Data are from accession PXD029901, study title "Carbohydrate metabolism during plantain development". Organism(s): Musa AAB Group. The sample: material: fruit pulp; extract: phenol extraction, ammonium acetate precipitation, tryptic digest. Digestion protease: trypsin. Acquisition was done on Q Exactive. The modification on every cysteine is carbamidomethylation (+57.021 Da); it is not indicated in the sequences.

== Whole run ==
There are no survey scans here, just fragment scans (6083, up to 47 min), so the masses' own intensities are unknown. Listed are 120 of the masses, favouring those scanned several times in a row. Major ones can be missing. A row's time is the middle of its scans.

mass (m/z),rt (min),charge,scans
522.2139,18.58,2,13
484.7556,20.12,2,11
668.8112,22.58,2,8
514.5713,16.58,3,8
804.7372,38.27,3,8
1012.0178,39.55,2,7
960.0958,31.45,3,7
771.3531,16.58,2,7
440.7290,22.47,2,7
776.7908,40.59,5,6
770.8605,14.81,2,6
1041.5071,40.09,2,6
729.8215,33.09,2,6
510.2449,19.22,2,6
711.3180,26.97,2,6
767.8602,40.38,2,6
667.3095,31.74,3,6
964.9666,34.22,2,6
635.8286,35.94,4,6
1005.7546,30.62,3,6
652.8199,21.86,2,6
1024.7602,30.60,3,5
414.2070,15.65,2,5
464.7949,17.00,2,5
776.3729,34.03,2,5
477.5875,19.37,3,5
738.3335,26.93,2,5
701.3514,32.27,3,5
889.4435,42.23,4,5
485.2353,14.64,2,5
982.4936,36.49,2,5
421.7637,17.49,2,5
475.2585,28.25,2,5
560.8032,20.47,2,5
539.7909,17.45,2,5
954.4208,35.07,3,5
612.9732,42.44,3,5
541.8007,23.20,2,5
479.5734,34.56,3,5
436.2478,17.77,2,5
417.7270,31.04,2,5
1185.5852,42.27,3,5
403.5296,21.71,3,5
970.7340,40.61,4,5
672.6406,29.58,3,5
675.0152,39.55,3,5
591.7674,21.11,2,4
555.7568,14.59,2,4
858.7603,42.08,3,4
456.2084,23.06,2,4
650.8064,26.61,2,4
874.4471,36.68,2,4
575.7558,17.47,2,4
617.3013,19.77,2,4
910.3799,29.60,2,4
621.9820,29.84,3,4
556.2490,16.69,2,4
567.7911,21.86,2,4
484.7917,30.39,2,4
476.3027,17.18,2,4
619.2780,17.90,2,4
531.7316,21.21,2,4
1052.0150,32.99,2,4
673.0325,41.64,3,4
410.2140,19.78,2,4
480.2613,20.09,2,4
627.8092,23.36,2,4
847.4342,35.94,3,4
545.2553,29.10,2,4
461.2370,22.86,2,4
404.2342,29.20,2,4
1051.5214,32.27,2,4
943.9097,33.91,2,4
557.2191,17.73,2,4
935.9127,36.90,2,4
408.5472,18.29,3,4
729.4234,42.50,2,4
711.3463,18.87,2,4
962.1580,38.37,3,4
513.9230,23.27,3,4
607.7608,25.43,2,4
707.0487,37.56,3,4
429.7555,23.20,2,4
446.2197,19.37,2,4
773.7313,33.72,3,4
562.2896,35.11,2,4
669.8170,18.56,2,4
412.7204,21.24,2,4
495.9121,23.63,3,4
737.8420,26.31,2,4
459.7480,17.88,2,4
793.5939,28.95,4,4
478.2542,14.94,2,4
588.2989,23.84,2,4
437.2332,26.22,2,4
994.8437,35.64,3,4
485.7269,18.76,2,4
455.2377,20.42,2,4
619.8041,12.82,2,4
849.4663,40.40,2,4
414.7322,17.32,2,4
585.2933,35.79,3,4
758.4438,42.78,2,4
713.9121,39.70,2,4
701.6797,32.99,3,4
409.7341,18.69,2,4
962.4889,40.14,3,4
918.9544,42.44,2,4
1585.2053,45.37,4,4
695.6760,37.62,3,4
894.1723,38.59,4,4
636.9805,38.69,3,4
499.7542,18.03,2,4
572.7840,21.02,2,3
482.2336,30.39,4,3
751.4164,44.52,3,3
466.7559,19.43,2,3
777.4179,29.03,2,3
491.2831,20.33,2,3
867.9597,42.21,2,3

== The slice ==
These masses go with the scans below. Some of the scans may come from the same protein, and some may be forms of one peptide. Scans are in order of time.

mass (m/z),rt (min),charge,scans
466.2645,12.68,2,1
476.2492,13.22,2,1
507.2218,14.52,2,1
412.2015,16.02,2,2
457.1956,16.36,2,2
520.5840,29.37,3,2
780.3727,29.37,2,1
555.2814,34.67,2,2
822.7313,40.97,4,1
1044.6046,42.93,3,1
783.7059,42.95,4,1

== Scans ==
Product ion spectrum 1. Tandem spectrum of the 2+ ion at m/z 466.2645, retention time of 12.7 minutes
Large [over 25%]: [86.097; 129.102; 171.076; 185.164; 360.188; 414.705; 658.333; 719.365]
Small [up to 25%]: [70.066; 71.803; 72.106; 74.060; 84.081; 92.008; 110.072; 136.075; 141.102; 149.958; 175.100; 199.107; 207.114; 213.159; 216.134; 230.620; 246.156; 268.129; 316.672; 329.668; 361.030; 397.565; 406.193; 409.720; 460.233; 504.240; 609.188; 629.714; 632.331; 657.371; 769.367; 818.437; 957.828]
Matched peaks: 84.081: immonium K-NH3, 86.097: immonium L/I, 185.164: a2, 213.159: b2, 246.156: y2, 316.672: y5 2+, 360.188: y6 2+, 409.720: y7 2+, 504.240: y4, 632.331: y5, 719.365: y6, 818.437: y7
Putative peptide: LVSKEEAR
Confidence: confident
Competing matches: none found

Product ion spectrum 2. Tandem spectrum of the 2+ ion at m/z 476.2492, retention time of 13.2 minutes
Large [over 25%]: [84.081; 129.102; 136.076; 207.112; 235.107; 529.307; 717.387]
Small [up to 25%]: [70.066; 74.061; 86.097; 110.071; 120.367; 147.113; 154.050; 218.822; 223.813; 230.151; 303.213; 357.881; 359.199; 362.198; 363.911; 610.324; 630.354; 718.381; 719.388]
Matched peaks: 70.066: immonium P, 74.061: immonium T, 84.081: immonium K-NH3, 129.102: y1-H2O, 136.076: immonium Y, 147.113: y1, 207.112: a2, 235.107: b2, 303.213: y2, 359.199: y6 2+, 529.307: y4, 630.354: y5, 717.387: y6
Putative peptide: AYSTPERK
Confidence: confident
Competing matches: none found

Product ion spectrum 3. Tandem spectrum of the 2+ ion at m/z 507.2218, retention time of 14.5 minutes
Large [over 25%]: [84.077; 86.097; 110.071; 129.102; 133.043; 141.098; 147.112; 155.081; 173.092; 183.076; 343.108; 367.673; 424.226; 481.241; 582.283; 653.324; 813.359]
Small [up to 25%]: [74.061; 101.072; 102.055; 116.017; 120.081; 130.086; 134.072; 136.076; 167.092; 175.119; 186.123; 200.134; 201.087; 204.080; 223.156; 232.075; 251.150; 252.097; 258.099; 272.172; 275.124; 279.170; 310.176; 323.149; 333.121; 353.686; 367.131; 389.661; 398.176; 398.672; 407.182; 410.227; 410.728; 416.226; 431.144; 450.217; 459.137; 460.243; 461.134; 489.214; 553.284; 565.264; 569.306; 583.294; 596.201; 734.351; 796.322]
Matched peaks: 74.061: immonium T, 102.055: a1, 129.102: y1-H2O, 130.086: y1-NH3, 133.043: immonium C(cam), 136.076: immonium Y, 147.112: y1, 173.092: a2, 183.076: b2-H2O, 201.087: b2, 310.176: y2, 333.121: a3, 343.108: b3-H2O, 398.176: y7-H2O 2+, 398.672: y7-NH3 2+, 407.182: y7 2+, 481.241: y4, 565.264: y5-NH3, 582.283: y5, 653.324: y6, 796.322: y7-NH3, 813.359: y7
Putative peptide: EACATGNYK
Confidence: confident
Competing matches: none found

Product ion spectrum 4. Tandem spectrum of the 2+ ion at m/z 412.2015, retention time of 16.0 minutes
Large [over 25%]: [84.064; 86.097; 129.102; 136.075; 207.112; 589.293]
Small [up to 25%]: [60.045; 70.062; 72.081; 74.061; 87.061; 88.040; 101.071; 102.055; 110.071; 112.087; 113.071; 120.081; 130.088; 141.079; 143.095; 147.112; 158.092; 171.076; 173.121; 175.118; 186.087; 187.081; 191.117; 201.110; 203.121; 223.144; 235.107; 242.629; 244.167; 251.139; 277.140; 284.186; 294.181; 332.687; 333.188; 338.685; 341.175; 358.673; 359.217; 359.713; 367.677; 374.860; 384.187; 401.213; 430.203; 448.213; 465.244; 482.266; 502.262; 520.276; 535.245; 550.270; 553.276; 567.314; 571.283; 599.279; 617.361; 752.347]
Relative to scan 2, this peptide measures about 128.10 Da lighter. The peaks in common include that scan's b2. Shifted by that mass: scan 2's y2 to 175.118 (y1 here), y4 to 401.213 (y3 here), y5 to 502.262 (y4 here), y6 to 589.293 (y5 here).
Matched peaks: 60.045: immonium S, 74.061: immonium T, 102.055: immonium E, 112.087: immonium R-NH3, 136.075: immonium Y, 158.092: y1-NH3, 175.118: y1, 207.112: a2, 235.107: b2, 242.629: y4-H2O 2+, 367.677: y6-H2O 2+, 384.187: y3-NH3, 401.213: y3, 502.262: y4, 571.283: y5-H2O, 589.293: y5
Putative peptide: AYSTPER
Confidence: confident
Competing matches: none found

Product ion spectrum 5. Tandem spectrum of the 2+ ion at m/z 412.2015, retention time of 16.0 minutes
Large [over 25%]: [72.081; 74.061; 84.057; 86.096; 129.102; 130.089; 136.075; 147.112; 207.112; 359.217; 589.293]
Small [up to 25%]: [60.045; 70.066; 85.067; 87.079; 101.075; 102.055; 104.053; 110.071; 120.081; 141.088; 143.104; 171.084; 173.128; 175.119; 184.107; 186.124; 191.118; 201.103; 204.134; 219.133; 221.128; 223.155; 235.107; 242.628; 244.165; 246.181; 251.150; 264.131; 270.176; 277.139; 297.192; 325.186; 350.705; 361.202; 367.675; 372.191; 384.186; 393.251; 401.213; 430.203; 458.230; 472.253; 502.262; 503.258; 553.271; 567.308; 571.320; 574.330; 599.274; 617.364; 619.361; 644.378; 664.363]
The same precursor as scan 4 and at about the same time. The peaks in common include scan 4's b2, y1, y3, y4 and y5.
Matched peaks: 60.045: immonium S, 70.066: immonium P, 74.061: immonium T, 102.055: immonium E, 136.075: immonium Y, 175.119: y1, 207.112: a2, 235.107: b2, 242.628: y4-H2O 2+, 367.675: y6-H2O 2+, 384.186: y3-NH3, 401.213: y3, 502.262: y4, 589.293: y5
Putative peptide: AYSTPER
Confidence: probable
Competing matches: none found

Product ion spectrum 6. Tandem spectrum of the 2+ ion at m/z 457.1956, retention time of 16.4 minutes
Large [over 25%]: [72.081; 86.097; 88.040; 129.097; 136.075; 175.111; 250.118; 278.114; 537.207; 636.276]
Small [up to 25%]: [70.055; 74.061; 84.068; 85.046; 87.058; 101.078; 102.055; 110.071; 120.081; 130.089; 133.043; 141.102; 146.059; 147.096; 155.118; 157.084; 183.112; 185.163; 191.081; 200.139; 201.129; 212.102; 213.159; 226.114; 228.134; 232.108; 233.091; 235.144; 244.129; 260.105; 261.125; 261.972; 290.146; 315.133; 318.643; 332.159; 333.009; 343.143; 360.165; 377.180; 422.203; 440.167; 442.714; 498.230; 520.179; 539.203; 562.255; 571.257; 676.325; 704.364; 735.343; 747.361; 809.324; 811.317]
Matched peaks: 72.081: immonium V, 88.040: immonium D, 133.043: immonium C(cam), 136.075: immonium Y, 250.118: a2, 260.105: b2-H2O, 278.114: b2, 290.146: y2, 318.643: y5 2+, 377.180: b3, 520.179: b4-NH3, 537.207: b4, 636.276: y5
Putative peptide: NYVCSDR
Confidence: probable
Competing matches: none found

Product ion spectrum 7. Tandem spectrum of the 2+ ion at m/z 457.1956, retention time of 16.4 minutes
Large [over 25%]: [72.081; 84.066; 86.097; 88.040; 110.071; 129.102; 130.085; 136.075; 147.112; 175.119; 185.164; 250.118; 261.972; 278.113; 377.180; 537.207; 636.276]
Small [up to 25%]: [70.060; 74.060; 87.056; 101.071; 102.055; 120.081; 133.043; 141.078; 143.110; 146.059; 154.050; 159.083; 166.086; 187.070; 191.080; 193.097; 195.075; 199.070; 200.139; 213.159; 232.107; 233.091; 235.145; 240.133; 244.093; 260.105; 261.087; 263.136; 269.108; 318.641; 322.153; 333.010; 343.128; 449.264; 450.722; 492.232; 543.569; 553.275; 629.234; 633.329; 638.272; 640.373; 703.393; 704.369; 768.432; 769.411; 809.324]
Same precursor as scan 6 and at about the same time. Recurring here: that scan's b2, b3, b4, y5 and y5 2+.
Matched peaks: 72.081: immonium V, 87.056: a1, 88.040: immonium D, 133.043: immonium C(cam), 136.075: immonium Y, 175.119: y1, 250.118: a2, 260.105: b2-H2O, 261.087: b2-NH3, 269.108: y4 2+, 278.113: b2, 318.641: y5 2+, 377.180: b3, 537.207: b4, 636.276: y5
Putative peptide: NYVCSDR
Confidence: probable
Competing matches: none found

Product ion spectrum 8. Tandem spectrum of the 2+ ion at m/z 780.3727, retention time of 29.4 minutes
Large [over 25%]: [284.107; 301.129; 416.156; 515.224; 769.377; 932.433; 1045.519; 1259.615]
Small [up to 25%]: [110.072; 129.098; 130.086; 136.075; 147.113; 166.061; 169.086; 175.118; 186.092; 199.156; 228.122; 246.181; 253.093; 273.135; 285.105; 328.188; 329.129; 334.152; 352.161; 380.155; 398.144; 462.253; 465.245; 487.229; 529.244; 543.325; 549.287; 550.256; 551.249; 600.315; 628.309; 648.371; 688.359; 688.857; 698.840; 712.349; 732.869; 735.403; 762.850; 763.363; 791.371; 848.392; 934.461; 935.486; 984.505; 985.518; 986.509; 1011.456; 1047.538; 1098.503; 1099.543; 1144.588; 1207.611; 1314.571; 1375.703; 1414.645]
Matched peaks: 110.072: immonium H, 130.086: y1-NH3, 136.075: immonium Y, 147.113: y1, 246.181: y2, 253.093: internal HD, 273.135: a2, 301.129: b2, 328.188: internal DVL, 352.161: internal HDV, 398.144: b3-H2O, 416.156: b3, 462.253: y4, 465.245: internal HDVL, 487.229: a4, 515.224: b4, 549.287: y5, 600.315: a5, 628.309: b5, 698.840: y12 2+, 712.349: y6, 769.377: y7, 791.371: b6, 848.392: b7, 932.433: y8, 1011.456: b8, 1045.519: y9, 1144.588: y10, 1259.615: y11, 1314.571: b11
Putative peptide: YHDVLYGYSSEVK
Confidence: confident
Competing matches: none found

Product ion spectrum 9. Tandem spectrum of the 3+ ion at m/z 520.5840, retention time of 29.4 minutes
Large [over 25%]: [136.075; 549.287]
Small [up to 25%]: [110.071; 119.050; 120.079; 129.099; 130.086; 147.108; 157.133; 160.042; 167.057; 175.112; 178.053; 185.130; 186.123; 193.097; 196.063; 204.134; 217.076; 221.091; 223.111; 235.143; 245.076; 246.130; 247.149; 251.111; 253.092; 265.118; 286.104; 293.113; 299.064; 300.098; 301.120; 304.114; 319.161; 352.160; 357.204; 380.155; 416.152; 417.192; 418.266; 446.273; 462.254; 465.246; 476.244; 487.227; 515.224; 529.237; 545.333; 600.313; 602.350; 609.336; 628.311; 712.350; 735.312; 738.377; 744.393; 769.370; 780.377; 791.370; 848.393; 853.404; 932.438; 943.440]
The same neutral mass as scan 8, in a different charge state and at about the same time. Shared peaks include scan 8's b5, b6, b7, y4, y5, y6, y7 and y8.
Matched peaks: 110.071: immonium H, 130.086: y1-NH3, 136.075: immonium Y, 193.097: internal YG-CO, 221.091: internal YG, 253.092: internal HD, 286.104: internal SSE-H2O, 304.114: internal SSE, 352.160: internal HDV, 416.152: b3, 462.254: y4, 465.246: internal HDVL, 487.227: a4, 515.224: b4, 549.287: y5, 600.313: a5, 628.311: b5, 712.350: y6, 769.370: y7, 791.370: b6, 848.393: b7, 932.438: y8
Putative peptide: YHDVLYGYSSEVK
Confidence: confident
Competing matches: none found

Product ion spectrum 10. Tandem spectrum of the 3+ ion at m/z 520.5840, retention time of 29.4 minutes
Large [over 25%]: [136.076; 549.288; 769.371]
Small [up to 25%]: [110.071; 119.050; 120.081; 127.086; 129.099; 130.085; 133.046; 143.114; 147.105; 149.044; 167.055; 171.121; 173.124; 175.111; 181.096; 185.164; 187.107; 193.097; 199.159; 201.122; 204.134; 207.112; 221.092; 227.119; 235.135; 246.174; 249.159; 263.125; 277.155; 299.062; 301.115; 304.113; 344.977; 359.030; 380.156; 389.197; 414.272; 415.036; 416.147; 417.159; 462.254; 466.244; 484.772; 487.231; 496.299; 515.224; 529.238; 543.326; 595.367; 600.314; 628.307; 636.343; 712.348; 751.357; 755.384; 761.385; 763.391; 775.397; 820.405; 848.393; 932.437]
Same precursor as scan 9 and at about the same time. The peaks in common include that scan's b4, b5, b7, y4, y5, y6, y7 and y8.
Matched peaks: 110.071: immonium H, 130.085: y1-NH3, 136.076: immonium Y, 193.097: internal YG-CO, 221.092: internal YG, 249.159: internal LY-CO, 277.155: internal LY, 304.113: internal SSE, 462.254: y4, 487.231: a4, 515.224: b4, 549.288: y5, 600.314: a5, 628.307: b5, 712.348: y6, 751.357: y7-H2O, 769.371: y7, 848.393: b7, 932.437: y8
Putative peptide: YHDVLYGYSSEVK
Confidence: confident
Competing matches: none found

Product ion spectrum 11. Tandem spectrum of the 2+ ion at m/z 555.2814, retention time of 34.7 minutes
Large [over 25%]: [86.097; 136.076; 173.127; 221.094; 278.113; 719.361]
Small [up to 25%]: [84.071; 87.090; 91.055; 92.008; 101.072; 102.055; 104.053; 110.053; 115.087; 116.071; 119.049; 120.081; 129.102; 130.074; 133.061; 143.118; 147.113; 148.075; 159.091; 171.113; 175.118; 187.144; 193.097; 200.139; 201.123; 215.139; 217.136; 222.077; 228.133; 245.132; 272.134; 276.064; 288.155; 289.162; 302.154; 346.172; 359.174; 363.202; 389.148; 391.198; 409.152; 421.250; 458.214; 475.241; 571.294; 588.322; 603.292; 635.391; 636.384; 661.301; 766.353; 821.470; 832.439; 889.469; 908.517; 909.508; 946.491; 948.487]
Matched peaks: 86.097: immonium L/I, 104.053: immonium M, 136.076: immonium Y, 143.118: internal GI-CO, 159.091: immonium W, 171.113: internal GI, 175.118: y1, 193.097: a2, 217.136: internal IM-CO, 221.094: b2, 228.133: internal GGI, 245.132: internal IM, 272.134: y2-NH3, 278.113: b3, 289.162: y2, 302.154: internal GIM, 359.174: internal GGIM, 363.202: a4, 391.198: b4, 458.214: y3-NH3, 475.241: y3, 571.294: y4-NH3, 588.322: y4, 719.361: y5, 832.439: y6, 889.469: y7, 946.491: y8
Putative peptide: YGGIMLWNR
Confidence: confident
Competing matches: none found

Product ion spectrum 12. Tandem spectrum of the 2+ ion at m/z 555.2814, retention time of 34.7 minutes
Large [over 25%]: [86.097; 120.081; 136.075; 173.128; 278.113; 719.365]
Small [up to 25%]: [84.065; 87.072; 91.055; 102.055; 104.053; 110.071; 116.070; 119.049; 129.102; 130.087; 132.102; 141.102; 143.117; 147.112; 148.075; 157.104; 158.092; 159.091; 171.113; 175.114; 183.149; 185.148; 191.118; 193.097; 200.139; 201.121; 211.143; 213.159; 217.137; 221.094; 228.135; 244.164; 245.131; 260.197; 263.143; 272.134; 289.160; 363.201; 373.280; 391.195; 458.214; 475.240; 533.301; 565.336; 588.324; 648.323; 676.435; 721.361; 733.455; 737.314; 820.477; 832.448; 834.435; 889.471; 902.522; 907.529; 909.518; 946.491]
The same precursor as scan 11 and at about the same time. Recurring here: scan 11's b4, y2, y3, y4, y5, y6, y7 and y8.
Matched peaks: 86.097: immonium L/I, 104.053: immonium M, 136.075: immonium Y, 143.117: internal GI-CO, 158.092: y1-NH3, 159.091: immonium W, 171.113: internal GI, 193.097: a2, 217.137: internal IM-CO, 221.094: b2, 228.135: internal GGI, 245.131: internal IM, 272.134: y2-NH3, 278.113: b3, 289.160: y2, 363.201: a4, 391.195: b4, 458.214: y3-NH3, 475.240: y3, 588.324: y4, 719.365: y5, 832.448: y6, 889.471: y7, 946.491: y8
Putative peptide: YGGIMLWNR
Confidence: confident
Competing matches: none found

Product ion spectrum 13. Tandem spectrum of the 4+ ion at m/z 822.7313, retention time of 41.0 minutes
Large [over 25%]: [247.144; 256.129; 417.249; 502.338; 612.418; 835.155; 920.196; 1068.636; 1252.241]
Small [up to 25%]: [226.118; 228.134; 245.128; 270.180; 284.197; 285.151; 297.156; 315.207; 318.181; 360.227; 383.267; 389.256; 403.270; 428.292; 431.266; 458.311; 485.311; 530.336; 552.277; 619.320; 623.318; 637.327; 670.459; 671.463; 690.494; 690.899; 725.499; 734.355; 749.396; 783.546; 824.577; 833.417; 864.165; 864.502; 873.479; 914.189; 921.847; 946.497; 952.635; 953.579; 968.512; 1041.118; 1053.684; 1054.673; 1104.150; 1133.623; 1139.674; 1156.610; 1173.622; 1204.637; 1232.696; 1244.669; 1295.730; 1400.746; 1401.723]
Matched peaks: 226.118: internal PQ, 228.134: internal QV, 247.144: b2, 256.129: internal PAS, 284.197: internal LGL, 297.156: internal PQA, 318.181: internal FLG, 360.227: b3, 389.256: a4, 417.249: b4, 431.266: internal FLGL, 502.338: a5, 530.336: b5, 552.277: internal PASPQA, 612.418: y5, 725.499: y6, 824.577: y7, 835.155: y24 3+, 864.165: y25 3+, 864.502: b9-H2O, 920.196: y27 3+, 952.635: y8, 1053.684: y9, 1068.636: y20 2+, 1104.150: y21 2+, 1139.674: y22 2+, 1232.696: b25 2+, 1252.241: y24 2+, 1295.730: y25 2+
Putative peptide: VFLGLPASPQAAGGGFVRPAELVTQVLPIVKR
Confidence: probable
Competing matches: none found

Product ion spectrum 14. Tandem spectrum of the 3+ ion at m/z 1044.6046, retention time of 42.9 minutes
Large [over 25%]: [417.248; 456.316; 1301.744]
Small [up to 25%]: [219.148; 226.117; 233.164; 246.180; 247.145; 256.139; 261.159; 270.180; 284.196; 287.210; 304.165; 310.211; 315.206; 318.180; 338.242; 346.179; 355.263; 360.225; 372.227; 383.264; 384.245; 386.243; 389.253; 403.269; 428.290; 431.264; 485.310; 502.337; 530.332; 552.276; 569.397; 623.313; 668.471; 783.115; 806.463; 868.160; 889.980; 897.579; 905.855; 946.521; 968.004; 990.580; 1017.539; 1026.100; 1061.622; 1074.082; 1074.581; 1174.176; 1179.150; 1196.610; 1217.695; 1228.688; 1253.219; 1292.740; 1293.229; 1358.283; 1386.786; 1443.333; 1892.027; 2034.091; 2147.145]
Against scan 13, this peptide measures about 156.10 Da lighter. Recurring here: that scan's b2, b3, b4 and b5. Shifted by that mass, divided by the ion's charge: that scan's y5 to 456.316 (y4 here), y6 to 569.397 (y5 here), y7 to 668.471 (y6 here), y9 to 897.579 (y8 here), y20 2+ to 990.580 (y19 2+ here).
Matched peaks: 219.148: a2, 226.117: internal PQ, 233.164: internal FL-CO, 246.180: y2, 247.145: b2, 261.159: internal FL, 284.196: internal LGL, 304.165: internal GFV, 310.211: internal VLP, 318.180: internal FLG, 360.225: b3, 389.253: a4, 417.248: b4, 431.264: internal FLGL, 456.316: y4, 502.337: a5, 530.332: b5, 552.276: internal PASPQA, 569.397: y5, 668.471: y6, 897.579: y8, 990.580: y19 2+, 1026.100: y20 2+, 1061.622: y21 2+, 1174.176: y23 2+, 1217.695: y24 2+, 1253.219: y25 2+, 1292.740: y26-H2O 2+, 1293.229: y26-NH3 2+, 1301.744: y26 2+, 1358.283: y27 2+, 1386.786: y28 2+, 1443.333: y29 2+
Putative peptide: VFLGLPASPQAAGGGFVRPAELVTQVLPIVK
Confidence: confident
Competing matches: none found

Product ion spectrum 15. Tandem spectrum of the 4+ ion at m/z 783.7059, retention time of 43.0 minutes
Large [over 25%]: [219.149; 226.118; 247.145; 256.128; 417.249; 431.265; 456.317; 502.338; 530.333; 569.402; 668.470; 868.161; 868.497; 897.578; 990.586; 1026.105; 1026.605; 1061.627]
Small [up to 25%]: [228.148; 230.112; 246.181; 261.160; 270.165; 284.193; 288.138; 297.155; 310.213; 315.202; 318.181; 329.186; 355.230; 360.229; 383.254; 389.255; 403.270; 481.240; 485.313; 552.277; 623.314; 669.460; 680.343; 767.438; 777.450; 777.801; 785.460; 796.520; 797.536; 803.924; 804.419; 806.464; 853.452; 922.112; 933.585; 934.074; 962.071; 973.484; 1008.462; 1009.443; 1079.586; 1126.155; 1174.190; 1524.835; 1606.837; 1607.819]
The same neutral mass as scan 14, at another charge and at about the same time. Recurring here: scan 14's y4, y5, y6, y8, y19 2+, y20 2+, y21 2+ and y23 2+.
Matched peaks: 219.149: a2, 226.118: internal PQ, 230.112: internal TQ, 246.181: y2, 247.145: b2, 256.128: internal PAS, 261.160: internal FL, 297.155: internal PQA, 310.213: internal VLP, 318.181: internal FLG, 360.229: b3, 389.255: a4, 417.249: b4, 431.265: internal FLGL, 456.317: y4, 481.240: internal PASPQ, 502.338: a5, 530.333: b5, 552.277: internal PASPQA, 569.402: y5, 668.470: y6, 767.438: b8-H2O, 785.460: b8, 796.520: y7, 868.161: y26 3+, 868.497: y26 3+ iso1, 897.578: y8, 962.071: y18 2+, 990.586: y19 2+, 1026.105: y20 2+, 1026.605: y20 2+ iso1, 1061.627: y21 2+, 1174.190: y23 2+
Putative peptide: VFLGLPASPQAAGGGFVRPAELVTQVLPIVK
Confidence: confident
Competing matches: none found

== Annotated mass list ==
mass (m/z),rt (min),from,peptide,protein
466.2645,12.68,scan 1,LVSKEEAR,chitinase (A0A804KDL2)
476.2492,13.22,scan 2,AYSTPERK,chitinase (A0A804KDL2)
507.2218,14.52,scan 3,EACATGNYK,chitinase (A0A804KDL2)
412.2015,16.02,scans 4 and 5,AYSTPER,chitinase (A0A804KDL2)
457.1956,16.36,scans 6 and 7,NYVCSDR,chitinase (A0A804KDL2)
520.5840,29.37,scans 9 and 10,YHDVLYGYSSEVK,chitinase (A0A804KDL2)
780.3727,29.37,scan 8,YHDVLYGYSSEVK,chitinase (A0A804KDL2)
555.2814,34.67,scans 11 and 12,YGGIMLWNR,chitinase (A0A804KDL2)
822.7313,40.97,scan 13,VFLGLPASPQAAGGGFVRPAELVTQVLPIVKR,chitinase (A0A804KDL2)
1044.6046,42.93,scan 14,VFLGLPASPQAAGGGFVRPAELVTQVLPIVK,chitinase (A0A804KDL2)
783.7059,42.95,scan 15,VFLGLPASPQAAGGGFVRPAELVTQVLPIVK,chitinase (A0A804KDL2)

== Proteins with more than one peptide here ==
- Scans 1, 2, 3, 4, 5, 6, 7, 8, 9, 10, 11, 12, 13, 14 and 15: 9 peptides of chitinase (GSMUA_94050.1, A0A804KDL2, Musa acuminata). These scans cover residues 45-53, 115-122, 171-178, 240-271 and 275-303 of its 318 residues.